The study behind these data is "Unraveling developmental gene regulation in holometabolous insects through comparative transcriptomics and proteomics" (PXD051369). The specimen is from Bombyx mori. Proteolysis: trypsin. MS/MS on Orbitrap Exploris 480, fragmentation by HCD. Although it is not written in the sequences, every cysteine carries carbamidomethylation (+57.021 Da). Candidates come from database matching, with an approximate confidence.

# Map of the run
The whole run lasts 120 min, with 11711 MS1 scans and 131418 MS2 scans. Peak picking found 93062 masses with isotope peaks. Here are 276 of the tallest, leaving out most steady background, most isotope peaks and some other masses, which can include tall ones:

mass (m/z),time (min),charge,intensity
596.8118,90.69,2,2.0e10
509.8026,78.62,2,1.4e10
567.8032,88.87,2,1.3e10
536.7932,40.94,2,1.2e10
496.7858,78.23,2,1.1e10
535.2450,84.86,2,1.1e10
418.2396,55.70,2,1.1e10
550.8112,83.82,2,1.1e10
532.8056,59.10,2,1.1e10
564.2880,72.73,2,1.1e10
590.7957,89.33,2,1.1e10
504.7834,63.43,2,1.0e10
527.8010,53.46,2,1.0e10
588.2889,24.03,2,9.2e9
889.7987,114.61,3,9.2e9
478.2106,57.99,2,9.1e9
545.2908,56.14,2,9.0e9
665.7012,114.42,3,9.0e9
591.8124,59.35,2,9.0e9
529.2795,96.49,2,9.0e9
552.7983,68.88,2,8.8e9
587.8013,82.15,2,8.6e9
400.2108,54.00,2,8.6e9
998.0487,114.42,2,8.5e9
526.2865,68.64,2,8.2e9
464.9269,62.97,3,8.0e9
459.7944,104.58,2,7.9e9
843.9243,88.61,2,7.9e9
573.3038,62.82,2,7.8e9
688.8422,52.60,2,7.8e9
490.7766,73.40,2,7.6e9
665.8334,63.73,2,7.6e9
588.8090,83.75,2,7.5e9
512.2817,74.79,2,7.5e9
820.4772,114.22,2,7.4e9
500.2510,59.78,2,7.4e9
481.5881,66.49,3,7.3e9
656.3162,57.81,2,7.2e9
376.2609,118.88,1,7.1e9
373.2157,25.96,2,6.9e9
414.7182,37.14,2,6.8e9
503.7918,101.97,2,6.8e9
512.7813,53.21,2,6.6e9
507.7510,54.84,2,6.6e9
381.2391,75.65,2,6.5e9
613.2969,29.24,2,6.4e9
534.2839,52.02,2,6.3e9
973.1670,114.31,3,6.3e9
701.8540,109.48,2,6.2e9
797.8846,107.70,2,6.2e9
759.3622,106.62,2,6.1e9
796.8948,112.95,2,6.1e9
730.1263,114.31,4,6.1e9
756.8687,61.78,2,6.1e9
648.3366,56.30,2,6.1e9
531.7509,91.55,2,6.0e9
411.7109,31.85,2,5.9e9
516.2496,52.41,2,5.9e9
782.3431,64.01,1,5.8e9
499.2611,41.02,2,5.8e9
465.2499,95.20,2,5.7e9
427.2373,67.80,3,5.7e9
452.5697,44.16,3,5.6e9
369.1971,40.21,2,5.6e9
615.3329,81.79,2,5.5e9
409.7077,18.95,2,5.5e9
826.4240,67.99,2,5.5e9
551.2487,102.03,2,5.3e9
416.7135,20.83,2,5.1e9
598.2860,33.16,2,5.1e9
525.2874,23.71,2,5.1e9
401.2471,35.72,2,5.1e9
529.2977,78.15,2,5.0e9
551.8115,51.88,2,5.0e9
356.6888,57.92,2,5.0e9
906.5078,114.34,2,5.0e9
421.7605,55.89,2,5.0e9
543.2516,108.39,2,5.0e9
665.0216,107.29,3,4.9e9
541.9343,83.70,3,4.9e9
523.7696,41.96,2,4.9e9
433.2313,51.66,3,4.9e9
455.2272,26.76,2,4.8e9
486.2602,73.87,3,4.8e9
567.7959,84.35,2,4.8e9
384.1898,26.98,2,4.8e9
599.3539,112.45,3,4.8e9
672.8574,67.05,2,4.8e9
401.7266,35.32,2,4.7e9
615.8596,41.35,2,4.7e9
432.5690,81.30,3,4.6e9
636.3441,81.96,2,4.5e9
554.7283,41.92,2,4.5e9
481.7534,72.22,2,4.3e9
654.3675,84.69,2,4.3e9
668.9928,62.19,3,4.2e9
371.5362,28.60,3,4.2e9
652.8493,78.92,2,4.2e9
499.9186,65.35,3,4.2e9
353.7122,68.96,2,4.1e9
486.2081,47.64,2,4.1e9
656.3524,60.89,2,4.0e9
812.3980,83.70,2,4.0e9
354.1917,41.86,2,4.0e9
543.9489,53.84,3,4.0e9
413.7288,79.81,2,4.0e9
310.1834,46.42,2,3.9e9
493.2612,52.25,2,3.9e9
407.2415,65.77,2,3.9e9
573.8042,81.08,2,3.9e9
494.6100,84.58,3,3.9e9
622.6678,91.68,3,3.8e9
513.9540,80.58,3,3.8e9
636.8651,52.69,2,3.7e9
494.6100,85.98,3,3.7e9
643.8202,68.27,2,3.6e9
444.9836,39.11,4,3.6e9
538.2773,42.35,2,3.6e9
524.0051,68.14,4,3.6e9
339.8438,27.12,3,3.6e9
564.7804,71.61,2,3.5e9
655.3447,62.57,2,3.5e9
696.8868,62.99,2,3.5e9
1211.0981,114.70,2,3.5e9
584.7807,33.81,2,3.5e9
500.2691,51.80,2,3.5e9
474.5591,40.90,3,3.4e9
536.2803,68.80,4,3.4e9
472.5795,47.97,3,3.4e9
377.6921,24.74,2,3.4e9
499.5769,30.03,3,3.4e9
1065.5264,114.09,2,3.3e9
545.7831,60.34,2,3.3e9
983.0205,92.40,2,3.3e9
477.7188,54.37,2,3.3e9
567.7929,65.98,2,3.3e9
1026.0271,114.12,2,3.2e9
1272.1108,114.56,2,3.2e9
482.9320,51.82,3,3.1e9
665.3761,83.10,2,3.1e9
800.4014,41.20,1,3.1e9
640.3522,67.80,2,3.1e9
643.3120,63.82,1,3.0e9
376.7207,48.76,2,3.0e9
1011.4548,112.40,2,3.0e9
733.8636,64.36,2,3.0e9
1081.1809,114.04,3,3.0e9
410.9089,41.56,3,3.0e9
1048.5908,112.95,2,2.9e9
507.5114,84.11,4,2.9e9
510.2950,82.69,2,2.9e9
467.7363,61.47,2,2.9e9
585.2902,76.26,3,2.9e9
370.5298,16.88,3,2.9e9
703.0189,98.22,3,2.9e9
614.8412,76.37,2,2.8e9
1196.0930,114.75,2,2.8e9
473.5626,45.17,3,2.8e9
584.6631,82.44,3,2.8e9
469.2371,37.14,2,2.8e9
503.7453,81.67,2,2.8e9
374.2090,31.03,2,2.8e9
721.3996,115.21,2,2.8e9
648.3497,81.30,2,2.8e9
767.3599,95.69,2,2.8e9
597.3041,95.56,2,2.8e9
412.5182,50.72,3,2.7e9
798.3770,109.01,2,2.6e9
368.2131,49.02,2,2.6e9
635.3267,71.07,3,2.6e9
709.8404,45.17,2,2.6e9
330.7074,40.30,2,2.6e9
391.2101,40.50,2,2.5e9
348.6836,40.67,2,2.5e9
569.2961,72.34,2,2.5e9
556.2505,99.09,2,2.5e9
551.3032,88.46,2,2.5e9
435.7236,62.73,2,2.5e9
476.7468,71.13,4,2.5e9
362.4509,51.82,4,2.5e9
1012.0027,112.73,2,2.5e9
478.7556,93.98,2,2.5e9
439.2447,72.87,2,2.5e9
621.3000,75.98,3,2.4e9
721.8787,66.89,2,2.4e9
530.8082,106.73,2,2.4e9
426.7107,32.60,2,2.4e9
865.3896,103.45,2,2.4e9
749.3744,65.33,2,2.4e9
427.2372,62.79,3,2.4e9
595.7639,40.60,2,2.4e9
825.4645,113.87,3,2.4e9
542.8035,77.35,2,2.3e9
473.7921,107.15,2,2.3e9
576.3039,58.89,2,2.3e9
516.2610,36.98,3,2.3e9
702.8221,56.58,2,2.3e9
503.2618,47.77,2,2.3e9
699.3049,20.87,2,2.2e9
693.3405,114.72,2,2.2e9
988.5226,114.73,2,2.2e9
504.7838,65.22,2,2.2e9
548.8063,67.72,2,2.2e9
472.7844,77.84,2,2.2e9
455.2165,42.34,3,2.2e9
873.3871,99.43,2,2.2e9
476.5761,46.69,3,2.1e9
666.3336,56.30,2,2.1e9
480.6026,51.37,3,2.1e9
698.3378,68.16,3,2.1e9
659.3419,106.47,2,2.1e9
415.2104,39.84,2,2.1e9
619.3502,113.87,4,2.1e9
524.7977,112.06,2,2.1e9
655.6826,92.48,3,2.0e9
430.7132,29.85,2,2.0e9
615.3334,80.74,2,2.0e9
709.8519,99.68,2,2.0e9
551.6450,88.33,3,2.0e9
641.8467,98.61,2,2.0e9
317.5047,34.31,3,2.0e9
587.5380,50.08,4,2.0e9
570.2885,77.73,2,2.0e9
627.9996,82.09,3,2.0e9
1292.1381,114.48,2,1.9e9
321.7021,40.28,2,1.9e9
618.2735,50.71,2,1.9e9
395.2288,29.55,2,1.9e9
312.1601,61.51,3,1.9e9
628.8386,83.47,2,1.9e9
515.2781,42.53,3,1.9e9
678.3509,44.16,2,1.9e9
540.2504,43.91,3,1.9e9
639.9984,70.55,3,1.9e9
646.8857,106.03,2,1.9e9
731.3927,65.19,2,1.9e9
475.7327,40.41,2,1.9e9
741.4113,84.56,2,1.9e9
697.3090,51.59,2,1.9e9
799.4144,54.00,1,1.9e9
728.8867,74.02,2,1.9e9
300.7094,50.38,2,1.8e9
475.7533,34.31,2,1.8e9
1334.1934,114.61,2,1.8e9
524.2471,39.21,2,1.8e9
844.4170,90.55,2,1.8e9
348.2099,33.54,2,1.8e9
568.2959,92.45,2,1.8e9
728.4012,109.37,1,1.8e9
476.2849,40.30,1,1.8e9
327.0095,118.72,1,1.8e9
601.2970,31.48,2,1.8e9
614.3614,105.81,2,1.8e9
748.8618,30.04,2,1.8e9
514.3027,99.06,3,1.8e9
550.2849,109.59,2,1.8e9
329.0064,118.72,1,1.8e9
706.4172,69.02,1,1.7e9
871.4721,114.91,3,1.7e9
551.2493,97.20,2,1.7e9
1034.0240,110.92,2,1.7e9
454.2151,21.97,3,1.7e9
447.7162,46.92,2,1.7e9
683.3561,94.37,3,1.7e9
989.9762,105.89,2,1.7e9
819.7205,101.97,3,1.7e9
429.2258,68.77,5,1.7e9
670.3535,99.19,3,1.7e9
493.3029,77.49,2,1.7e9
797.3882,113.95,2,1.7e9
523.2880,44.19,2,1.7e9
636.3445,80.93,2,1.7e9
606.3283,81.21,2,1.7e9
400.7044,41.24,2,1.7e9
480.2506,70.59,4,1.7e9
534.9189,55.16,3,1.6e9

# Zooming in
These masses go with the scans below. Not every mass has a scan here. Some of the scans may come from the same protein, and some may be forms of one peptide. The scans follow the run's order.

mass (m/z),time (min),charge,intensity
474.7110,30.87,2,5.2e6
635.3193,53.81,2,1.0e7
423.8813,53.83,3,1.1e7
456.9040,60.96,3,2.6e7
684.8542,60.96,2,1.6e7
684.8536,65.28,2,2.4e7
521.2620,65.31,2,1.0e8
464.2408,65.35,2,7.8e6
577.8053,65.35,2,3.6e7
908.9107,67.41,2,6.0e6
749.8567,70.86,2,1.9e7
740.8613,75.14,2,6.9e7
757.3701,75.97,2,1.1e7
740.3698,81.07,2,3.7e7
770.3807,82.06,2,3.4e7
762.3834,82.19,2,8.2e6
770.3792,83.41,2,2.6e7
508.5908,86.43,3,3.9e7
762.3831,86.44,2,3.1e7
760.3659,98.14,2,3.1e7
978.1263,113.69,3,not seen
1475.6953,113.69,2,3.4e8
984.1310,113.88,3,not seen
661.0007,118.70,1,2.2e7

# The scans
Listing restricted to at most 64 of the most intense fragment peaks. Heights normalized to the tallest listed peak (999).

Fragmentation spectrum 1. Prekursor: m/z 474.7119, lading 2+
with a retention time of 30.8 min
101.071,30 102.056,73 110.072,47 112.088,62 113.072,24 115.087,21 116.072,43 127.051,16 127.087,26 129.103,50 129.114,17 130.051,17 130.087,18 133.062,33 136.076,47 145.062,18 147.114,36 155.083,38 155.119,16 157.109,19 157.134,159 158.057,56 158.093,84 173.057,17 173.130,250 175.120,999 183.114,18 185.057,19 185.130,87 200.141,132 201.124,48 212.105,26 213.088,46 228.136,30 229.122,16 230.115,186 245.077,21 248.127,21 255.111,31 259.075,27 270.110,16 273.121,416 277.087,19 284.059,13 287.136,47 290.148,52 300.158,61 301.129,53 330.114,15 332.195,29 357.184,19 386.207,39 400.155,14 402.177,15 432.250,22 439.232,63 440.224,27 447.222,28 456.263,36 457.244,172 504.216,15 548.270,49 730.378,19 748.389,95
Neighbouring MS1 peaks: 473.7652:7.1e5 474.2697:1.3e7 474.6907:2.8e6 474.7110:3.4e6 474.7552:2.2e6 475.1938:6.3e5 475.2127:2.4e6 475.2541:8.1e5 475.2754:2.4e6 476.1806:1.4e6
Peak labels: 133.062 [y1]; 230.115 [y2]; 287.136 [y3]; 228.136 [b2]; 357.184 [b3]; 504.216 [b4]; 212.105 [y2-H2O]; 213.088 [y2-NH3]; 270.110 [y3-NH3]; 200.141 [a2]; 102.056 [immonium E]
Call: NIEM[Oxidation]ASGPN (moderate, 80%)

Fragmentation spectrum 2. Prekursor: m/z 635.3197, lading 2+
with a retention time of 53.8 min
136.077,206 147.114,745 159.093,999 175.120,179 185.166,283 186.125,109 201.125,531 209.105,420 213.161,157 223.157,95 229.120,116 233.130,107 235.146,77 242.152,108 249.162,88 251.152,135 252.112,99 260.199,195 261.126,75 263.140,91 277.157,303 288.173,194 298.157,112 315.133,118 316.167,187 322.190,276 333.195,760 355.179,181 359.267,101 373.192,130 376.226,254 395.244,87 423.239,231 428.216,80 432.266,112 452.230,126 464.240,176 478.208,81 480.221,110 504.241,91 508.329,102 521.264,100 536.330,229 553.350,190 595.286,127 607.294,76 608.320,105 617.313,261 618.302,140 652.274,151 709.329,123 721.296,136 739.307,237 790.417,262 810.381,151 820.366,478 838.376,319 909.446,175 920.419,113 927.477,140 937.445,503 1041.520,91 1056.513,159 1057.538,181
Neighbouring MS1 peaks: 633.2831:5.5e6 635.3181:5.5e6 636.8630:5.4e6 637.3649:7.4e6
Peak labels: 147.114 [y1]; 333.195 [y2]; 432.266 [y3]; 790.417 [y7]; 927.477 [y8]; 464.240 [y8++]; 1041.520 [y9]; 521.264 [y9++]; 229.120 [b2]; 480.221 [b4]; 652.274 [b6]; 739.307 [b7]; 838.376 [b8]; 937.445 [b9]; 316.167 [y2-NH3]; 721.296 [b7-H2O]; 820.366 [b8-H2O]; 920.419 [b9-NH3]; 201.125 [a2]; 452.230 [a4]; 810.381 [a8]; 909.446 [a9]; 252.112 [int NH]; 159.093 [immonium W]
Call: DINHGDSVVWK (very high, 99%)

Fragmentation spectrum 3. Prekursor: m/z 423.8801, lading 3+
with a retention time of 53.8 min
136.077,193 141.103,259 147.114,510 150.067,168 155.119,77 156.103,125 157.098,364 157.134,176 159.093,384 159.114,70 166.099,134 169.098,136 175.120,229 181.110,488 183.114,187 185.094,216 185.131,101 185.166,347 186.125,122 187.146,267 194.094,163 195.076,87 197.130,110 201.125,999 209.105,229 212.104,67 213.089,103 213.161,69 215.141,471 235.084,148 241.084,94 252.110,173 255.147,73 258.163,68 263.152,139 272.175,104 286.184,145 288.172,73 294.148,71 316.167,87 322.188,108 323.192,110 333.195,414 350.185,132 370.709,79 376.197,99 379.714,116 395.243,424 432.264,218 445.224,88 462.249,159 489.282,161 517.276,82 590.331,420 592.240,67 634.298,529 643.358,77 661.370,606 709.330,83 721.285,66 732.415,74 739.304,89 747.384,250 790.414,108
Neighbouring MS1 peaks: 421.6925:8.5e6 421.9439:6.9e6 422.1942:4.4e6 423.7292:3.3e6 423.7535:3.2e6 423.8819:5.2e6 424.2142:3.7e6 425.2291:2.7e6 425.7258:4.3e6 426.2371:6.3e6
The same neutral mass as scan 2, at another charge and at about the same time. Recurring here: that scan's b7, y1, y2, y3 and y7.
Peak labels: 147.114 [y1]; 333.195 [y2]; 432.264 [y3]; 790.414 [y7]; 739.304 [b7]; 316.167 [y2-NH3]; 201.125 [a2]; 159.093 [immonium W]
Call: DINHGDSVVWK (moderate, 75%)

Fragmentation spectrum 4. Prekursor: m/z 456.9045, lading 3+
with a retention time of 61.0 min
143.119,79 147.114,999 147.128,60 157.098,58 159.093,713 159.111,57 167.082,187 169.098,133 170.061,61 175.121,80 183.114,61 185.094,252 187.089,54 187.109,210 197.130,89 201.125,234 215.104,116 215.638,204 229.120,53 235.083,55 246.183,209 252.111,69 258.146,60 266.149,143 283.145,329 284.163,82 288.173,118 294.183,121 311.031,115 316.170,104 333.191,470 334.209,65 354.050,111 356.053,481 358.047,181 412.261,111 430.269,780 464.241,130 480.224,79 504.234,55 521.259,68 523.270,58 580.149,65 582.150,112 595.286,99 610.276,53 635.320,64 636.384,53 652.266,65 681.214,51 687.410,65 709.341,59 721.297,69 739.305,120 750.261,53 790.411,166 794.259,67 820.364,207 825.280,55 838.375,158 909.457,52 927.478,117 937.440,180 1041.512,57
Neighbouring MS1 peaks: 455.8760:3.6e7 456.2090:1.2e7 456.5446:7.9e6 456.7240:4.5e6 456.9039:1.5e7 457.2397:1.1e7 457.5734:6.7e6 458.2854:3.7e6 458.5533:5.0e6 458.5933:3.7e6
Compared with scan 2, the neutral mass is about 99.07 Da heavier. Shared peaks include that scan's y1, y2, y7, y8, y8++, y9 and y9++. Shifted by that mass: that scan's b7 to 838.375 (b8 here), b8 to 937.440 (b9 here).
Peak labels: 147.114 [y1]; 333.191 [y2]; 790.411 [y7]; 927.478 [y8]; 464.241 [y8++]; 1041.512 [y9]; 521.259 [y9++]; 635.320 [y11++]; 215.104 [b2]; 838.375 [b8]; 937.440 [b9]; 316.170 [y2-NH3]; 909.457 [y8-H2O]; 820.364 [b8-H2O]; 187.109 [a2]; 480.224 [int DINH]; 159.093 [immonium W]
Call: VDINHGDSVVWK (very high, 99%)

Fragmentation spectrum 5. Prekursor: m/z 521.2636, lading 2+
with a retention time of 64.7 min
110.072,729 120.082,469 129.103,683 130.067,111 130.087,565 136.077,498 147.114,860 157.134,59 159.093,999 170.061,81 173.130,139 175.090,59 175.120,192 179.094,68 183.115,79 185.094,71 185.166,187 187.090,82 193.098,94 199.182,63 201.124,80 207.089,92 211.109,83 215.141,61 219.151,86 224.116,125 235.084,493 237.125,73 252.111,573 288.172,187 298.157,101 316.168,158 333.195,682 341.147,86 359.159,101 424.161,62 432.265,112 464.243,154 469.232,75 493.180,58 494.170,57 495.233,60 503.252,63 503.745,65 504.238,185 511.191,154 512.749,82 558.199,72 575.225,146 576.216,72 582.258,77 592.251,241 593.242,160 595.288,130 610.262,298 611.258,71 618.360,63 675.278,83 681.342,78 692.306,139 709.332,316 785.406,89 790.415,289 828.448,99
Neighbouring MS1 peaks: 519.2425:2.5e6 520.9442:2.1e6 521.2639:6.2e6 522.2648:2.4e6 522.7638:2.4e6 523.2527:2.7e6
Against scan 2, the neutral mass is about 228.11 Da lighter. Recurring here: scan 2's y1, y2, y3, y7 and y8++. Moved by the same mass: scan 2's b4 to 252.111 (b2 here), b6 to 424.161 (b4 here), b7 to 511.191 (b5 here), b8 to 610.262 (b6 here), b9 to 709.332 (b7 here).
Peak labels: 147.114 [y1]; 333.195 [y2]; 432.265 [y3]; 618.360 [y5]; 790.415 [y7]; 464.243 [y8++]; 252.111 [b2]; 424.161 [b4]; 511.191 [b5]; 610.262 [b6]; 709.332 [b7]; 129.103 [y1-H2O]; 130.087 [y1-NH3]; 316.168 [y2-NH3]; 235.084 [b2-NH3]; 493.180 [b5-H2O]; 494.170 [b5-NH3]; 592.251 [b6-H2O]; 692.306 [b7-NH3]; 224.116 [a2]; 512.749 [prec-NH3++]; 359.159 [int GDSV]; 110.072 [immonium H]; 159.093 [immonium W]
Call: NHGDSVVWK (very high, 99%)

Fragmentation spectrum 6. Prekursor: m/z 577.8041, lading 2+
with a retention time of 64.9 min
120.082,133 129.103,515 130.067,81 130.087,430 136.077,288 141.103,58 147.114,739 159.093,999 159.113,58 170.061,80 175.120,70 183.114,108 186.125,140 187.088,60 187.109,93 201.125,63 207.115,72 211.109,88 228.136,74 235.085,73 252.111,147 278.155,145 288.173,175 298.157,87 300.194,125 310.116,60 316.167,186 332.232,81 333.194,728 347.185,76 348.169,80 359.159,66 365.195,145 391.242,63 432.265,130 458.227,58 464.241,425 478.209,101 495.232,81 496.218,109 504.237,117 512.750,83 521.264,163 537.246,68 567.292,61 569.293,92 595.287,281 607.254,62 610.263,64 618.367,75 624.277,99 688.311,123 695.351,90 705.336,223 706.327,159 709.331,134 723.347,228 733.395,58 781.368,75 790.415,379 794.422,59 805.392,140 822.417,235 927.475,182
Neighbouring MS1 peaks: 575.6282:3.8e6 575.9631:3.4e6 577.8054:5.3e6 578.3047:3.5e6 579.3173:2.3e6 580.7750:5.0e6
Compared with scan 5, the neutral mass is about 113.08 Da heavier. The two peak together, so the shorter may have broken off the longer in the ion source. Recurring here: that scan's y1, y2, y3, y5, y7 and y8++. Moved by the same mass: scan 5's b2 to 365.195 (b3 here), b4 to 537.246 (b5 here), b5 to 624.277 (b6 here), b6 to 723.347 (b7 here), b7 to 822.417 (b8 here).
Peak labels: 147.114 [y1]; 333.194 [y2]; 432.265 [y3]; 618.367 [y5]; 733.395 [y6]; 790.415 [y7]; 927.475 [y8]; 464.241 [y8++]; 521.264 [y9++]; 228.136 [b2]; 365.195 [b3]; 537.246 [b5]; 624.277 [b6]; 723.347 [b7]; 822.417 [b8]; 129.103 [y1-H2O]; 130.087 [y1-NH3]; 316.167 [y2-NH3]; 512.750 [y9-NH3++]; 211.109 [b2-NH3]; 347.185 [b3-H2O]; 348.169 [b3-NH3]; 607.254 [b6-NH3]; 705.336 [b7-H2O]; 706.327 [b7-NH3]; 805.392 [b8-NH3]; 695.351 [a7]; 794.422 [a8]; 569.293 [prec-NH3++]; 159.113 [int SV-CO]; 187.109 [int SV]; 252.111 [int NH]; 310.116 [int HGD]; 359.159 [int GDSV]; 159.093 [immonium W]
Call: INHGDSVVWK (very high, 99%)

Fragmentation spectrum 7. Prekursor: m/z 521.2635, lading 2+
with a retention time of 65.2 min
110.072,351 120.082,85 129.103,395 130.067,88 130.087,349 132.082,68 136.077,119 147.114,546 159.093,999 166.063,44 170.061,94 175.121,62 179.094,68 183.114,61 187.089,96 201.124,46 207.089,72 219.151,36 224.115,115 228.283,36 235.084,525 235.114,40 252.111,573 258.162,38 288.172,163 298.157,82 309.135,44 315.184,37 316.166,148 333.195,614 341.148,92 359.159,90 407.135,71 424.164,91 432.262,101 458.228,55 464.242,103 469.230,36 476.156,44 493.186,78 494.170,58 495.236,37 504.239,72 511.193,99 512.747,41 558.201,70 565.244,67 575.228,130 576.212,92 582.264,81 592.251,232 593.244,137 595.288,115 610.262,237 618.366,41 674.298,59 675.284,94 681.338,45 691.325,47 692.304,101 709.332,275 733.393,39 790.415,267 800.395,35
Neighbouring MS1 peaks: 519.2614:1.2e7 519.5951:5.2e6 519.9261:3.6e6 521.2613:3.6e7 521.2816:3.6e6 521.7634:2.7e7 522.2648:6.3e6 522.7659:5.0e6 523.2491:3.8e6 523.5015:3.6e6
Same precursor as scan 5. The peaks in common include that scan's b6, b7, y1, y2, y3, y5, y7 and y8++.
Peak labels: 147.114 [y1]; 333.195 [y2]; 432.262 [y3]; 618.366 [y5]; 733.393 [y6]; 790.415 [y7]; 464.242 [y8++]; 252.111 [b2]; 309.135 [b3]; 424.164 [b4]; 511.193 [b5]; 610.262 [b6]; 709.332 [b7]; 129.103 [y1-H2O]; 130.087 [y1-NH3]; 315.184 [y2-H2O]; 316.166 [y2-NH3]; 235.084 [b2-NH3]; 407.135 [b4-NH3]; 493.186 [b5-H2O]; 494.170 [b5-NH3]; 592.251 [b6-H2O]; 691.325 [b7-H2O]; 692.304 [b7-NH3]; 224.115 [a2]; 582.264 [a6]; 681.338 [a7]; 512.747 [prec-NH3++]; 359.159 [int GDSV]; 110.072 [immonium H]; 159.093 [immonium W]
Call: NHGDSVVWK (very high, 99%)

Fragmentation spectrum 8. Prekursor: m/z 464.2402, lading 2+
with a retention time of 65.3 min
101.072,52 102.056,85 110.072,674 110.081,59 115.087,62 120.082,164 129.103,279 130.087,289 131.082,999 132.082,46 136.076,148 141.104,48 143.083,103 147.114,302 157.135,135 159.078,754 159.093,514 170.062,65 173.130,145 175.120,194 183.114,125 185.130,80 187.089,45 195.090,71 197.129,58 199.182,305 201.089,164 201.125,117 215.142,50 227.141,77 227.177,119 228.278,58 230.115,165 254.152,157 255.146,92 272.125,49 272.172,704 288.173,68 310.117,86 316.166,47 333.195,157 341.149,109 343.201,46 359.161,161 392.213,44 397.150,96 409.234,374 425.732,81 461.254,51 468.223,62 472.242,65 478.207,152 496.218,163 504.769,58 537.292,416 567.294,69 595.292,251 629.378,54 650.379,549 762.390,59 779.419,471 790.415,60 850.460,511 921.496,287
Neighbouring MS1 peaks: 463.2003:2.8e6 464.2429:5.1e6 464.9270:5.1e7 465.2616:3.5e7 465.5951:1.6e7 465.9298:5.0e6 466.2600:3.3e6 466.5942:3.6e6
Relative to scan 7, the neutral mass is about 114.05 Da lighter. The two peak together, so the shorter may have broken off the longer in the ion source. Shared peaks include that scan's y1, y2 and y7. Moved by the same mass: that scan's b3 to 195.090 (b2 here), b4 to 310.117 (b3 here), b5 to 397.150 (b4 here), b6 to 496.218 (b5 here), b7 to 595.292 (b6 here).
Peak labels: 147.114 [y1]; 333.195 [y2]; 790.415 [y7]; 195.090 [b2]; 310.117 [b3]; 397.150 [b4]; 496.218 [b5]; 595.292 [b6]; 129.103 [y1-H2O]; 130.087 [y1-NH3]; 316.166 [y2-NH3]; 478.207 [b5-H2O]; 468.223 [a5]; 567.294 [a6]; 359.161 [int GDSV]; 110.072 [immonium H]; 159.093 [immonium W]
Call: HGDSVVWK (very high, 99%)

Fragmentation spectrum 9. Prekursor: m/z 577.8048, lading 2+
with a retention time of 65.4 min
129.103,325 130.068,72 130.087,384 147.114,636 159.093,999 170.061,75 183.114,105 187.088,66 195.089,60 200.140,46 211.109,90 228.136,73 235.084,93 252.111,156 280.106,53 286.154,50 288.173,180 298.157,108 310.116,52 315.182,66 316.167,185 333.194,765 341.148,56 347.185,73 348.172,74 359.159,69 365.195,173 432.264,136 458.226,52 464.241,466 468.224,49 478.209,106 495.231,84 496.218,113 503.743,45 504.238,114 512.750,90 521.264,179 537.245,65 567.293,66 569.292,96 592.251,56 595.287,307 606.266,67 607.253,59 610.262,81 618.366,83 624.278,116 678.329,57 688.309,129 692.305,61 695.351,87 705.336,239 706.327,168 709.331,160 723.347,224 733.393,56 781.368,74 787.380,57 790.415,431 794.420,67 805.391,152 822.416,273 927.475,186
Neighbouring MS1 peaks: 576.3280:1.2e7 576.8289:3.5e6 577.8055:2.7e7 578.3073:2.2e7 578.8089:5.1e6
The same precursor as scan 6. The peaks in common include scan 6's y2, y3, y5, y6, y7, y8, y8++ and y9++.
Peak labels: 147.114 [y1]; 333.194 [y2]; 432.264 [y3]; 618.366 [y5]; 733.393 [y6]; 790.415 [y7]; 927.475 [y8]; 464.241 [y8++]; 521.264 [y9++]; 228.136 [b2]; 365.195 [b3]; 537.245 [b5]; 624.278 [b6]; 723.347 [b7]; 822.416 [b8]; 129.103 [y1-H2O]; 130.087 [y1-NH3]; 315.182 [y2-H2O]; 316.167 [y2-NH3]; 512.750 [y9-NH3++]; 211.109 [b2-NH3]; 347.185 [b3-H2O]; 348.172 [b3-NH3]; 606.266 [b6-H2O]; 607.253 [b6-NH3]; 705.336 [b7-H2O]; 706.327 [b7-NH3]; 805.391 [b8-NH3]; 200.140 [a2]; 695.351 [a7]; 794.420 [a8]; 569.292 [prec-NH3++]; 195.089 [int HG]; 252.111 [int NH]; 310.116 [int HGD]; 359.159 [int GDSV]; 159.093 [immonium W]
Call: INHGDSVVWK (very high, 99%)

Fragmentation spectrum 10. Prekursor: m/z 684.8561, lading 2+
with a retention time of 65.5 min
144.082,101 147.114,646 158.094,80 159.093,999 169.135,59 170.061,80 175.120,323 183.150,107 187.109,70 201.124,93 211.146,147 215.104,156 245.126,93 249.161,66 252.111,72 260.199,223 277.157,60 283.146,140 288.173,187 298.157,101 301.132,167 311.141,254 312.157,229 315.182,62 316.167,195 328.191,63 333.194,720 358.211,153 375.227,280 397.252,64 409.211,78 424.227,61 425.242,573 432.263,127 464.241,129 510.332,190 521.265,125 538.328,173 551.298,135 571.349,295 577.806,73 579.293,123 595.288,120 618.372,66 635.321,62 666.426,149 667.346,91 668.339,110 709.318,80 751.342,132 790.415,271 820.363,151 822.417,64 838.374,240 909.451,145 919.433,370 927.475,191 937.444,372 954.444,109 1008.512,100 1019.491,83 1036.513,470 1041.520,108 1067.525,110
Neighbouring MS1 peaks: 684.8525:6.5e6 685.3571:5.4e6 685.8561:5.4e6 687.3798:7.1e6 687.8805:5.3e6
The same neutral mass as scan 4, in a different charge state, but 5 min later. The peaks in common include scan 4's y1, y2, y7, y8, y8++, y9, y9++ and y11++.
Peak labels: 147.114 [y1]; 333.194 [y2]; 432.263 [y3]; 618.372 [y5]; 790.415 [y7]; 927.475 [y8]; 464.241 [y8++]; 1041.520 [y9]; 521.265 [y9++]; 577.806 [y10++]; 635.321 [y11++]; 215.104 [b2]; 328.191 [b3]; 579.293 [b5]; 751.342 [b7]; 838.374 [b8]; 937.444 [b9]; 1036.513 [b10]; 315.182 [y2-H2O]; 316.167 [y2-NH3]; 820.363 [b8-H2O]; 919.433 [b9-H2O]; 1019.491 [b10-NH3]; 187.109 [a2]; 551.298 [a5]; 909.451 [a9]; 1008.512 [a10]; 252.111 [int NH]; 159.093 [immonium W]
Call: VDINHGDSVVWK (very high, 99%)

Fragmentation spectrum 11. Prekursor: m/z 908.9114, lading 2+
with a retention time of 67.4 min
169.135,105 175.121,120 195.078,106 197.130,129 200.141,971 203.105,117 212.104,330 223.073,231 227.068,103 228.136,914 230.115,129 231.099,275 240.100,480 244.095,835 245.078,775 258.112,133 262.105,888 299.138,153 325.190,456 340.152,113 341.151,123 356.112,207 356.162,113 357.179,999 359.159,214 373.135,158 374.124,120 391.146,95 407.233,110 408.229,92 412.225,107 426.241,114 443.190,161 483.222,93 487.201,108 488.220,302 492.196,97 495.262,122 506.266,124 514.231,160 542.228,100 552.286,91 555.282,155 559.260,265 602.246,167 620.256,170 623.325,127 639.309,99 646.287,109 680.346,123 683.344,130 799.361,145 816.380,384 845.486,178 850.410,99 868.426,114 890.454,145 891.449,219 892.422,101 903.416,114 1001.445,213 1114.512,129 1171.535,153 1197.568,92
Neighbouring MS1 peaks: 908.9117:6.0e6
Peak labels: 262.105 [y2]; 391.146 [y3]; 492.196 [y4]; 620.256 [y5]; 816.380 [y7]; 903.416 [y8]; 1114.512 [y10]; 1171.535 [y11]; 228.136 [b2]; 357.179 [b3]; 488.220 [b4]; 559.260 [b5]; 646.287 [b6]; 1001.445 [b10]; 1197.568 [b12]; 244.095 [y2-H2O]; 245.078 [y2-NH3]; 373.135 [y3-H2O]; 374.124 [y3-NH3]; 602.246 [y5-H2O]; 799.361 [y7-NH3]; 340.152 [b3-NH3]; 542.228 [b5-NH3]; 200.141 [a2]; 169.135 [int PV-CO]; 197.130 [int PV]; 203.105 [int TE-CO]; 212.104 [int PN]; 230.115 [int QT]; 231.099 [int TE]; 240.100 [int EQ-H2O]; 258.112 [int EQ]; 299.138 [int PNS]; 325.190 [int PVQ]; 341.151 [int QTE-H2O]; 356.162 [int SGPN]; 359.159 [int QTE]; 412.225 [int SPVQ]; 426.241 [int PVQT]; 495.262 [int PNSPV]; 555.282 [int PVQTE]; 683.344 [int PVQTEQ]
Call: NIEMASGPNSPVQTEQD (very high, 99%)

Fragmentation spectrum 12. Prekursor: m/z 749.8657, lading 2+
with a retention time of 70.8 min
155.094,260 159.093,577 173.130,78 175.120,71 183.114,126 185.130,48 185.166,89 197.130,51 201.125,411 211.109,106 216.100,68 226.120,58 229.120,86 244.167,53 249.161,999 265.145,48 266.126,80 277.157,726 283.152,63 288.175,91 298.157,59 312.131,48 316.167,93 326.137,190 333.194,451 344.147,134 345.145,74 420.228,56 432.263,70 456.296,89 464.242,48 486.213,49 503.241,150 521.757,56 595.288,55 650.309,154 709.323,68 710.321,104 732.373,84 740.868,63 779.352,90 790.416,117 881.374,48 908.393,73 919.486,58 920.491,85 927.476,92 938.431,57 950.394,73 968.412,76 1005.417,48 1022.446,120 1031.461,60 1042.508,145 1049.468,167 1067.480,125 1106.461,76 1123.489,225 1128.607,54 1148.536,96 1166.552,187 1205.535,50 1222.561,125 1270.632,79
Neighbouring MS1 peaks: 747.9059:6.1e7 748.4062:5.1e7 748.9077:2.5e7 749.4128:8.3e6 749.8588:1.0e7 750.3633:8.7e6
Against scan 10, this peptide measures about 130.02 Da heavier. Recurring here: that scan's y2, y3, y7, y8 and y8++. Moved by the same mass: scan 10's b5 to 709.323 (b6 here), b7 to 881.374 (b8 here), b8 to 968.412 (b9 here), b9 to 1067.480 (b10 here), b10 to 1166.552 (b11 here).
Peak labels: 333.194 [y2]; 432.263 [y3]; 790.416 [y7]; 927.476 [y8]; 464.242 [y8++]; 1042.508 [y9]; 521.757 [y9++]; 1270.632 [y11]; 229.120 [b2]; 344.147 [b3]; 709.323 [b6]; 881.374 [b8]; 968.412 [b9]; 1067.480 [b10]; 1166.552 [b11]; 316.167 [y2-NH3]; 211.109 [b2-H2O]; 326.137 [b3-H2O]; 950.394 [b9-H2O]; 1049.468 [b10-H2O]; 1148.536 [b11-H2O]; 201.125 [a2]; 740.868 [prec-H2O++]; 159.093 [immonium W]
Call: EVDIN[Deamidated]HGDSVVWK (very high, 99%)

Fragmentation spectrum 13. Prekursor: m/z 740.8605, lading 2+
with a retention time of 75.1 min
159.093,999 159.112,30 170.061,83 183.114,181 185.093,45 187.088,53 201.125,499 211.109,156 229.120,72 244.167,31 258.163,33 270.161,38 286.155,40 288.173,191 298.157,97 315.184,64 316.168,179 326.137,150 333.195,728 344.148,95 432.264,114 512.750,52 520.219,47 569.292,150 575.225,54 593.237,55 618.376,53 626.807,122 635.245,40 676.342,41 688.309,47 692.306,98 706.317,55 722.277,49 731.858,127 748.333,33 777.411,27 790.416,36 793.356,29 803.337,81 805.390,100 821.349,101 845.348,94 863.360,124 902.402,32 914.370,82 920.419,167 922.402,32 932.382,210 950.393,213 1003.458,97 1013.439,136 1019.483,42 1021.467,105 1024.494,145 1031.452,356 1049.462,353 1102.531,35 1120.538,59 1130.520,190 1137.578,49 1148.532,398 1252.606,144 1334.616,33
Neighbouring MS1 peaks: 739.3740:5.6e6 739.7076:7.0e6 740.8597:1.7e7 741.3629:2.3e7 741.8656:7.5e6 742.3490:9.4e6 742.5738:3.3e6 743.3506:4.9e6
Relative to scan 12, the neutral mass is about 18.01 Da lighter. The peaks in common include scan 12's b2, b3, y2, y3 and y7. Moved by the same mass: scan 12's b8 to 863.360, b9 to 950.393, b10 to 1049.462, b11 to 1148.532, y9 to 1024.494.
Peak labels: 333.195 [y2]; 432.264 [y3]; 790.416 [y7]; 1024.494 [y9]; 512.750 [y9++]; 1137.578 [y10]; 569.292 [y10++]; 1252.606 [y11]; 626.807 [y11++]; 676.342 [y12++]; 229.120 [b2]; 344.148 [b3]; 748.333 [b7]; 863.360 [b8]; 950.393 [b9]; 1049.462 [b10]; 1148.532 [b11]; 1334.616 [b12]; 315.184 [y2-H2O]; 316.168 [y2-NH3]; 211.109 [b2-H2O]; 326.137 [b3-H2O]; 845.348 [b8-H2O]; 932.382 [b9-H2O]; 1031.452 [b10-H2O]; 1130.520 [b11-H2O]; 201.125 [a2]; 922.402 [a9]; 1021.467 [a10]; 1120.538 [a11]; 731.858 [prec-H2O++]; 159.093 [immonium W]
Call: EVDIN[Ammonia-loss]HGDSVVWK (moderate, 75%)

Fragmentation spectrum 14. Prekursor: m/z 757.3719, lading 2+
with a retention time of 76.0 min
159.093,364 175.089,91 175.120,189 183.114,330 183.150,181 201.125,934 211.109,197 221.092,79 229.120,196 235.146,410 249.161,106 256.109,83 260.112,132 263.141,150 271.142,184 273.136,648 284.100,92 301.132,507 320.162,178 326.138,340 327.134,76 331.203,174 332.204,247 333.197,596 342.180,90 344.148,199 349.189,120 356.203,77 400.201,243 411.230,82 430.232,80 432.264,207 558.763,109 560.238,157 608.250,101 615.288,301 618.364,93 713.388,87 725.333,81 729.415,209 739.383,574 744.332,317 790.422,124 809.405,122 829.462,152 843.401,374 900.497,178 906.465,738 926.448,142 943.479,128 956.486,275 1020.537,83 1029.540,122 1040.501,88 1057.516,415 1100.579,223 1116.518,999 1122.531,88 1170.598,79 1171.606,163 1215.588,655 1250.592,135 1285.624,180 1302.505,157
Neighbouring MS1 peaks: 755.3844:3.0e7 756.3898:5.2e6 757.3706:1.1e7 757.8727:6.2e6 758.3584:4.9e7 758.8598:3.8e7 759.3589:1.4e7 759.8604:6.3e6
Compared with scan 12, the neutral mass is about 15.01 Da heavier. The peaks in common include scan 12's b2, b3, y2, y3 and y7. Moved by the same mass: scan 12's y9 to 1057.516, y11 to 1285.624.
Peak labels: 333.197 [y2]; 432.264 [y3]; 618.364 [y5]; 790.422 [y7]; 943.479 [y8]; 1057.516 [y9]; 1170.598 [y10]; 1285.624 [y11]; 229.120 [b2]; 344.148 [b3]; 926.448 [y8-NH3]; 1040.501 [y9-NH3]; 211.109 [b2-H2O]; 326.138 [b3-H2O]; 201.125 [a2]; 159.093 [immonium W]
Call: EVDINH[Oxidation]GDSVVWK (high, 90%)

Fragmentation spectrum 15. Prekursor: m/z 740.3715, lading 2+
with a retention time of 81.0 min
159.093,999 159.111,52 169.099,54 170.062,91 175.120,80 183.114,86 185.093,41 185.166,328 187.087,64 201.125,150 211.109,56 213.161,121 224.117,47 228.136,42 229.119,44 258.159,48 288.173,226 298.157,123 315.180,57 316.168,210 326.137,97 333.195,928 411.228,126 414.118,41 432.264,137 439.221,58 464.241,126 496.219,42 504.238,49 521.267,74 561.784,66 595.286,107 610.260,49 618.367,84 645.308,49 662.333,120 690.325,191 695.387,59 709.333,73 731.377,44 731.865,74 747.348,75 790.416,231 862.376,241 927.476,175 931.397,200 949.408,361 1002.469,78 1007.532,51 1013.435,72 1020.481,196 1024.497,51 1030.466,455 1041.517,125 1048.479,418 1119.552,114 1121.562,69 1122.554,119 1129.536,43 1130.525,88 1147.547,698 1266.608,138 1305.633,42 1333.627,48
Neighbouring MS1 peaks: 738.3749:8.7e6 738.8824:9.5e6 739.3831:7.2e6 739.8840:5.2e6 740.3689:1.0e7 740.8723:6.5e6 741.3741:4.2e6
Compared with scan 12, this peptide measures about 18.99 Da lighter. Shared peaks include that scan's y2, y3, y7, y8 and y8++. Moved by the same mass: that scan's b6 to 690.325, b8 to 862.376, b9 to 949.408, b10 to 1048.479, b11 to 1147.547.
Peak labels: 333.195 [y2]; 432.264 [y3]; 618.367 [y5]; 790.416 [y7]; 927.476 [y8]; 464.241 [y8++]; 1041.517 [y9]; 521.267 [y9++]; 211.109 [b2]; 326.137 [b3]; 439.221 [b4]; 690.325 [b6]; 747.348 [b7]; 862.376 [b8]; 949.408 [b9]; 1048.479 [b10]; 1147.547 [b11]; 1333.627 [b12]; 316.168 [y2-NH3]; 1024.497 [y9-NH3]; 931.397 [b9-H2O]; 1030.466 [b10-H2O]; 1129.536 [b11-H2O]; 1130.525 [b11-NH3]; 183.114 [a2]; 411.228 [a4]; 662.333 [a6]; 1020.481 [a10]; 1119.552 [a11]; 1305.633 [a12]; 201.125 [int DI-CO]; 228.136 [int IN]; 229.119 [int DI]; 159.093 [immonium W]
Call: [Glu->pyro-Glu]-EVDINHGDSVVWK (low, 60%)

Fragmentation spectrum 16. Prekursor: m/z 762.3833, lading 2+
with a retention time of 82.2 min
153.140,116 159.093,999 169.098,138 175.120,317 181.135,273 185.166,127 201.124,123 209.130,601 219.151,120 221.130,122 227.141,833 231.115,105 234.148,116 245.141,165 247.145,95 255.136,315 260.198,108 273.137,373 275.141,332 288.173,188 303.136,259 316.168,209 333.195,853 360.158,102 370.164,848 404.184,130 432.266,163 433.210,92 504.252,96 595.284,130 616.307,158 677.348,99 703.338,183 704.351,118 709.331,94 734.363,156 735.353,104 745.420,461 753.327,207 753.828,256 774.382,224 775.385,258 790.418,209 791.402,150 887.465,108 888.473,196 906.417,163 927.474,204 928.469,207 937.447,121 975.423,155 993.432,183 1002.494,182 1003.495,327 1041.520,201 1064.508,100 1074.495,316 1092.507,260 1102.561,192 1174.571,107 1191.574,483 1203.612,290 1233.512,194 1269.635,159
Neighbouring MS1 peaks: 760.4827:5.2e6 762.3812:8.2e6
Relative to scan 14, the neutral mass is about 10.02 Da heavier. Recurring here: that scan's y2, y3 and y7.
Peak labels: 333.195 [y2]; 432.266 [y3]; 790.418 [y7]; 927.474 [y8]; 1041.520 [y9]; 1269.635 [y11]; 255.136 [b2]; 370.164 [b3]; 993.432 [b9]; 1092.507 [b10]; 1191.574 [b11]; 316.168 [y2-NH3]; 975.423 [b9-H2O]; 1074.495 [b10-H2O]; 227.141 [a2]; 1064.508 [a10]; 159.093 [immonium W]; 928.469 [y8 isotope]
Call: [Delta:H(2)C(2)]-EVDINHGDSVVWK (high, 85%)

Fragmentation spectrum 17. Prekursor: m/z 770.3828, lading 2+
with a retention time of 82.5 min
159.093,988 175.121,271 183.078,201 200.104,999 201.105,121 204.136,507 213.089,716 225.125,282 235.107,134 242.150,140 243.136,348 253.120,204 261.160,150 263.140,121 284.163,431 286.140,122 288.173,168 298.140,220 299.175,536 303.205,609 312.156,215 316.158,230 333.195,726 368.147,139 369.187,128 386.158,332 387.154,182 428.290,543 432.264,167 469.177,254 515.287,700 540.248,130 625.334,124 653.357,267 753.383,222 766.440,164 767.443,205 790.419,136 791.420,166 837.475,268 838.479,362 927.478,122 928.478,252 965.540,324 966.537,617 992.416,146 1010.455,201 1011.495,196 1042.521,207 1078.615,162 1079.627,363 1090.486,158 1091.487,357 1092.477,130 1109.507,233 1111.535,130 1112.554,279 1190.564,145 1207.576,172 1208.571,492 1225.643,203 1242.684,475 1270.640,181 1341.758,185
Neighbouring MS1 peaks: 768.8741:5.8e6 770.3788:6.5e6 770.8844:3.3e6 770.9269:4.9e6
Peak labels: nothing assigned
Call: no confident match

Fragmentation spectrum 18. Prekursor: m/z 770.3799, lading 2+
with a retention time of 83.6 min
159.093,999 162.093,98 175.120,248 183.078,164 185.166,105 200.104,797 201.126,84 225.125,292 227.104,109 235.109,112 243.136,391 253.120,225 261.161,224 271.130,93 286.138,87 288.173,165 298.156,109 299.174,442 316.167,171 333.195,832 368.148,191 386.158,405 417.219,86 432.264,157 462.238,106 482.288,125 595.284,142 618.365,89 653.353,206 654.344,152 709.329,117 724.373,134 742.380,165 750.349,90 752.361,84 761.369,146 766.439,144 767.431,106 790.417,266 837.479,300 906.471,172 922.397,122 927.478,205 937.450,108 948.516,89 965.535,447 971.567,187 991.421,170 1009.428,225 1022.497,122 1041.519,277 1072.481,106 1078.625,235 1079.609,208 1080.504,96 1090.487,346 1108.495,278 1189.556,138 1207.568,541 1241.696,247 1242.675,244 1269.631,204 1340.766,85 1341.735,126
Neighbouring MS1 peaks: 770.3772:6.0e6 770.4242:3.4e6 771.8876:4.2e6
Peak labels: 333.195 [y2]; 432.264 [y3]; 618.365 [y5]; 790.417 [y7]; 927.478 [y8]; 1041.519 [y9]; 1269.631 [y11]; 271.130 [b2]; 386.158 [b3]; 750.349 [b6]; 922.397 [b8]; 1009.428 [b9]; 1108.495 [b10]; 1207.568 [b11]; 316.167 [y2-NH3]; 253.120 [b2-H2O]; 368.148 [b3-H2O]; 991.421 [b9-H2O]; 1090.487 [b10-H2O]; 1189.556 [b11-H2O]; 595.284 [b11-H2O++]; 243.136 [a2]; 1080.504 [a10]; 761.369 [prec-H2O++]; 159.093 [immonium W]
Call: [Acetyl]-EVDINHGDSVVWK (very low, 35%)

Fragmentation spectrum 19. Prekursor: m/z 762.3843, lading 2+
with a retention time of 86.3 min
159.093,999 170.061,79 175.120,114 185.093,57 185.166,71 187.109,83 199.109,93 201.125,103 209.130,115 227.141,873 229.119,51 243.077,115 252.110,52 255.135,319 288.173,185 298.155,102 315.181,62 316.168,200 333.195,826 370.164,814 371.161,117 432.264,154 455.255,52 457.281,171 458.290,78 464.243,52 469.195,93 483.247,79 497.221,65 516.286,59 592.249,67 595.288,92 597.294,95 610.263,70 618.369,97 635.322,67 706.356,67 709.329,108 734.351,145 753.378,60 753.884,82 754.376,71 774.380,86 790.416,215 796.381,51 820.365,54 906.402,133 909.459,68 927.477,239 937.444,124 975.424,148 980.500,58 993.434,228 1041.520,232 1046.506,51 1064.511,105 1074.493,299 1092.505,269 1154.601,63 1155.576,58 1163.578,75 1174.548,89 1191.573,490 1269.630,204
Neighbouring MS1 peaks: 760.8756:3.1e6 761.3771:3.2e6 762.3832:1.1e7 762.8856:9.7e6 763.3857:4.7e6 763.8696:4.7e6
Same precursor as scan 16, but 4 min later. Recurring here: that scan's b10, b11, y2, y3, y7, y8, y9 and y11.
Peak labels: 333.195 [y2]; 432.264 [y3]; 618.369 [y5]; 790.416 [y7]; 927.477 [y8]; 464.243 [y8++]; 1041.520 [y9]; 1154.601 [y10]; 1269.630 [y11]; 635.322 [y11++]; 255.135 [b2]; 370.164 [b3]; 483.247 [b4]; 597.294 [b5]; 734.351 [b6]; 906.402 [b8]; 993.434 [b9]; 497.221 [b9++]; 1092.505 [b10]; 1191.573 [b11]; 315.181 [y2-H2O]; 316.168 [y2-NH3]; 909.459 [y8-H2O]; 975.424 [b9-H2O]; 1074.493 [b10-H2O]; 1174.548 [b11-NH3]; 227.141 [a2]; 455.255 [a4]; 706.356 [a6]; 1064.511 [a10]; 1163.578 [a11]; 753.378 [prec-H2O++]; 187.109 [int SV]; 201.125 [int DI-CO]; 229.119 [int DI]; 252.110 [int NH]; 159.093 [immonium W]; 753.884 [prec-H2O++ isotope]
Call: [Delta:H(2)C(2)]-EVDINHGDSVVWK (high, 90%)

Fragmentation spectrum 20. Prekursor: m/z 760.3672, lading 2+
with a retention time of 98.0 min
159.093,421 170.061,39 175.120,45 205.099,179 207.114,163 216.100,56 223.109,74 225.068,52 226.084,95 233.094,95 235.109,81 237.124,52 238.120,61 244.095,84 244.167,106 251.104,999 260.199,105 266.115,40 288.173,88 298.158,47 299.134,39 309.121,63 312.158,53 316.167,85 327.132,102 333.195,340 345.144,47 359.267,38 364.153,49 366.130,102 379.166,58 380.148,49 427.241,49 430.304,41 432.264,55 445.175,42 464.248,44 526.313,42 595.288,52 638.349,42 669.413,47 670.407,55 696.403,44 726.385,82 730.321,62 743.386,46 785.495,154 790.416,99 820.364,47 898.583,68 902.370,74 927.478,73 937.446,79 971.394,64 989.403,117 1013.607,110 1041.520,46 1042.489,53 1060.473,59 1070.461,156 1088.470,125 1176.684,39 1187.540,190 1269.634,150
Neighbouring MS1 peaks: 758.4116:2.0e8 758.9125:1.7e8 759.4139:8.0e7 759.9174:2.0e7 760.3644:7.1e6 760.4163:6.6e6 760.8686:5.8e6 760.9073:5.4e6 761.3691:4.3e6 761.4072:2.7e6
Against scan 16, this peptide measures about 4.03 Da lighter. Recurring here: that scan's y2, y3, y7, y8, y9 and y11. Shifted by that mass: scan 16's b2 to 251.104, b3 to 366.130, b9 to 989.403, b10 to 1088.470, b11 to 1187.540.
Peak labels: 333.195 [y2]; 432.264 [y3]; 790.416 [y7]; 927.478 [y8]; 1041.520 [y9]; 1269.634 [y11]; 251.104 [b2]; 366.130 [b3]; 730.321 [b6]; 902.370 [b8]; 989.403 [b9]; 1088.470 [b10]; 1187.540 [b11]; 316.167 [y2-NH3]; 233.094 [b2-H2O]; 971.394 [b9-H2O]; 1070.461 [b10-H2O]; 223.109 [a2]; 1060.473 [a10]; 159.093 [immonium W]
Call: EVDINHGDSVVWK with a sodium ion in place of a proton (+21.982 Da); the site is not settled (high, 90%)

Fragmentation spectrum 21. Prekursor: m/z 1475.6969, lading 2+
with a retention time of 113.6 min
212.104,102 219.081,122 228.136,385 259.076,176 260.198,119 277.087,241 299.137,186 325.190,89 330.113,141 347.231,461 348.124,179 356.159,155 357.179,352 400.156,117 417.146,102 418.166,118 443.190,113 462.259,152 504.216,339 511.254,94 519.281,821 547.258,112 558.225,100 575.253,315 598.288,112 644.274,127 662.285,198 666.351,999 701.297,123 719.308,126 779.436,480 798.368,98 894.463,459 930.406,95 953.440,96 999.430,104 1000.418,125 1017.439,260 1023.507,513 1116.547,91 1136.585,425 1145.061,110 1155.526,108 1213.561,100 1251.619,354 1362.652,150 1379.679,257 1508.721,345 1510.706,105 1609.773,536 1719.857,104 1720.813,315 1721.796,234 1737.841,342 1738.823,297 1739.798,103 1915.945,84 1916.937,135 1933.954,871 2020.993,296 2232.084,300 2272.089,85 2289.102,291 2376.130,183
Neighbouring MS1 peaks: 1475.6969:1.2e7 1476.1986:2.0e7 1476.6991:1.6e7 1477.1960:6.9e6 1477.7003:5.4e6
Peak labels: 260.198 [y2]; 347.231 [y3]; 462.259 [y4]; 519.281 [y5]; 666.351 [y6]; 779.436 [y7]; 894.463 [y8]; 1023.507 [y9]; 1136.585 [y10]; 1251.619 [y11]; 1379.679 [y12]; 1508.721 [y13]; 1609.773 [y14]; 1737.841 [y15]; 1933.954 [y17]; 2020.993 [y18]; 2232.084 [y20]; 1116.547 [y20++]; 2289.102 [y21]; 1145.061 [y21++]; 2376.130 [y22]; 228.136 [b2]; 357.179 [b3]; 504.216 [b4]; 575.253 [b5]; 662.285 [b6]; 719.308 [b7]; 930.406 [b9]; 1017.439 [b10]; 1213.561 [b12]; 1362.652 [y12-NH3]; 1720.813 [y15-NH3]; 1915.945 [y17-H2O]; 1916.937 [y17-NH3]; 2272.089 [y21-NH3]; 511.254 [b5-CH4SO]; 558.225 [b5-NH3]; 598.288 [b6-CH4SO]; 644.274 [b6-H2O]; 701.297 [b7-H2O]; 953.440 [b10-CH4SO]; 999.430 [b10-H2O]; 1000.418 [b10-NH3]; 547.258 [a5]; 212.104 [int PN]; 219.081 [int M[Oxidation]A]; 259.076 [int EM[Oxidation]-H2O]; 277.087 [int EM[Oxidation]]; 299.137 [int PNS]; 325.190 [int PVQ]; 330.113 [int EM[Oxidation]A-H2O]; 348.124 [int EM[Oxidation]A]; 356.159 [int SGPN]
Call: NIEM[Oxidation]ASGPNSPVQTEQDIEDIFGDSLK (very high, 99%)

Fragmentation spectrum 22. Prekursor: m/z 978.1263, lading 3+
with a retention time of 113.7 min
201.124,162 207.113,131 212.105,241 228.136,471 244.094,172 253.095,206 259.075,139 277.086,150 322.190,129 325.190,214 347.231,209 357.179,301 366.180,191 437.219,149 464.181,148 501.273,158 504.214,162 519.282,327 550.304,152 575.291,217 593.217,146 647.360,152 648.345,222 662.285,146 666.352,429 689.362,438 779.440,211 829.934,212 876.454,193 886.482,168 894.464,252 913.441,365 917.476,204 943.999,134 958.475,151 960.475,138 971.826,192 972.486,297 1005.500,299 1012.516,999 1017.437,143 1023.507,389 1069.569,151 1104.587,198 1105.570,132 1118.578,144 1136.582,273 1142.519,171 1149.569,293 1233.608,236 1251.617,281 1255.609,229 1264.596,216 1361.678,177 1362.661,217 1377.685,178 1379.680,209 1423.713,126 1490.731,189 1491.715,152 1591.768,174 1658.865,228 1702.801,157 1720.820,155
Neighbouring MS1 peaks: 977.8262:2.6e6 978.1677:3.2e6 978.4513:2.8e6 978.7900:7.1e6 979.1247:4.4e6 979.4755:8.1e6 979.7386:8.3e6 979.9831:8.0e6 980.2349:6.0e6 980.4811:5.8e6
Peak labels: 347.231 [y3]; 519.282 [y5]; 666.352 [y6]; 779.440 [y7]; 894.464 [y8]; 1023.507 [y9]; 1136.582 [y10]; 1251.617 [y11]; 1379.680 [y12]; 1591.768 [y14]; 958.475 [y17++]; 228.136 [b2]; 357.179 [b3]; 504.214 [b4]; 662.285 [b6]; 1017.437 [b10]; 501.273 [y5-H2O]; 648.345 [y6-H2O]; 876.454 [y8-H2O]; 1005.500 [y9-H2O]; 1118.578 [y10-H2O]; 1233.608 [y11-H2O]; 1361.678 [y12-H2O]; 1362.661 [y12-NH3]; 1702.801 [y15-NH3]; 1149.569 [b12-CH4SO]; 201.124 [int SL]; 212.105 [int PN]; 244.094 [int QD]; 259.075 [int EM[Oxidation]-H2O]; 277.086 [int EM[Oxidation]]; 325.190 [int PVQ]
Call: NIEM[Oxidation]ASGPNSPVQTE[Dehydrated]QDIEDIFGDSLK (low, 40%); else NIEM[Oxidation]ASGPNSPVQT[Dehydrated]EQDIEDIFGDSLK (low, 40%); else NIEM[Oxidation]ASGPNSPVQTEQD[Dehydrated]IEDIFGDSLK (very low, 10%)
Same sequence; the site is what is uncertain.

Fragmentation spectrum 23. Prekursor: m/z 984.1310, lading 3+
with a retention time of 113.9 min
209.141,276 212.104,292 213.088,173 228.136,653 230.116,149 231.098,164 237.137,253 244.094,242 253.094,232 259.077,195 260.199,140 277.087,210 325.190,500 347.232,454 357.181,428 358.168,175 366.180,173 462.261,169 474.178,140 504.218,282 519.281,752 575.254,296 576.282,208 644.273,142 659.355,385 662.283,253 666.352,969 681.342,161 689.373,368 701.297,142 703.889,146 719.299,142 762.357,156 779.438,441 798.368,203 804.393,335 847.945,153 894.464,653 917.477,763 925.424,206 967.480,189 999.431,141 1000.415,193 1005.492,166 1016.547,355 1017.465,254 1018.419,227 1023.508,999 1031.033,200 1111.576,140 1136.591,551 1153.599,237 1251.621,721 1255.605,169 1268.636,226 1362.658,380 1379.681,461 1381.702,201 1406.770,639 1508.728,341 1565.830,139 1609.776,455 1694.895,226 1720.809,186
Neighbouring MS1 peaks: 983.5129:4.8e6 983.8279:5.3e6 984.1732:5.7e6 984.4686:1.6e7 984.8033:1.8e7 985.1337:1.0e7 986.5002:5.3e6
Same neutral mass as scan 21, in a different charge state and at about the same time. Shared peaks include scan 21's y7, y8, y9, y10, y11, y12, y13 and y14.
Peak labels: 260.199 [y2]; 347.232 [y3]; 462.261 [y4]; 519.281 [y5]; 666.352 [y6]; 779.438 [y7]; 894.464 [y8]; 1023.508 [y9]; 1136.591 [y10]; 1251.621 [y11]; 1379.681 [y12]; 1508.728 [y13]; 1609.776 [y14]; 967.480 [y17++]; 228.136 [b2]; 357.181 [b3]; 504.218 [b4]; 575.254 [b5]; 662.283 [b6]; 1005.492 [y9-H2O]; 1362.658 [y12-NH3]; 681.342 [y12-H2O++]; 1720.809 [y15-NH3]; 644.273 [b6-H2O]; 701.297 [b7-H2O]; 999.431 [b10-H2O]; 1000.415 [b10-NH3]; 212.104 [int PN]; 213.088 [int TE-H2O]; 230.116 [int QT]; 231.098 [int TE]; 244.094 [int QD]; 259.077 [int EM[Oxidation]-H2O]; 277.087 [int EM[Oxidation]]; 325.190 [int PVQ]
Call: NIEM[Oxidation]ASGPNSPVQTEQDIEDIFGDSLK (very high, 99%)

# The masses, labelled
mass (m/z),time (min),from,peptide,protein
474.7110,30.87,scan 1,NIEM[Oxidation]ASGPN (uncertain),"Egg-specific protein (Q17219), if the peptide is right"
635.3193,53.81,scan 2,DINHGDSVVWK,Egg-specific protein (Q17219)
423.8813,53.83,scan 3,DINHGDSVVWK (uncertain),"Egg-specific protein (Q17219), if the peptide is right"
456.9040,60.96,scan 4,VDINHGDSVVWK,Egg-specific protein (Q17219)
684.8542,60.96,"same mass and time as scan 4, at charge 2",VDINHGDSVVWK,Egg-specific protein (Q17219)
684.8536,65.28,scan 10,VDINHGDSVVWK,Egg-specific protein (Q17219)
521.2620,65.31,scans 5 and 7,NHGDSVVWK,Egg-specific protein (Q17219)
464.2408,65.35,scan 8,HGDSVVWK,Egg-specific protein (Q17219)
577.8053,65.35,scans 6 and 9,INHGDSVVWK,Egg-specific protein (Q17219)
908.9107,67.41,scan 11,NIEMASGPNSPVQTEQD,Egg-specific protein (Q17219)
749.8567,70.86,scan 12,EVDIN[Deamidated]HGDSVVWK,Egg-specific protein (Q17219)
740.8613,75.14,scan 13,EVDIN[Ammonia-loss]HGDSVVWK (uncertain),"Egg-specific protein (Q17219), if the peptide is right"
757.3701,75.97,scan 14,EVDINH[Oxidation]GDSVVWK,Egg-specific protein (Q17219)
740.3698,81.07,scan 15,[Glu->pyro-Glu]-EVDINHGDSVVWK (uncertain),"Egg-specific protein (Q17219), if the peptide is right"
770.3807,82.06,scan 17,no label,-
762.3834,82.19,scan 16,[Delta:H(2)C(2)]-EVDINHGDSVVWK,Egg-specific protein (Q17219)
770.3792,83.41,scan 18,[Acetyl]-EVDINHGDSVVWK (only a guess),"Egg-specific protein (Q17219), if the peptide is right"
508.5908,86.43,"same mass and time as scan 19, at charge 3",[Delta:H(2)C(2)]-EVDINHGDSVVWK,Egg-specific protein (Q17219)
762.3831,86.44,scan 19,[Delta:H(2)C(2)]-EVDINHGDSVVWK,Egg-specific protein (Q17219)
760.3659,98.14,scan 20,"EVDINHGDSVVWK plus a sodium ion in place of a proton (+21.982 Da), site not determined",Egg-specific protein (Q17219)
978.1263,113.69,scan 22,NIEM[Oxidation]ASGPNSPVQTE[Dehydrated]QDIEDIFGDSLK (site uncertain),Egg-specific protein (Q17219)
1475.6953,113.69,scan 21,NIEM[Oxidation]ASGPNSPVQTEQDIEDIFGDSLK,Egg-specific protein (Q17219)
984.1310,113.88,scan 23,NIEM[Oxidation]ASGPNSPVQTEQDIEDIFGDSLK,Egg-specific protein (Q17219)
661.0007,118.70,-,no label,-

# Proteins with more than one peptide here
- Scans 2, 4, 5, 6, 7, 8, 9, 10, 11, 12, 14, 16, 19, 20, 21, 22 and 23: 8 peptides of Egg-specific protein (693022, Q17219). These scans cover residues 120-159 of its 559 residues. Scans 1, 3, 13, 15 and 18 may belong here too.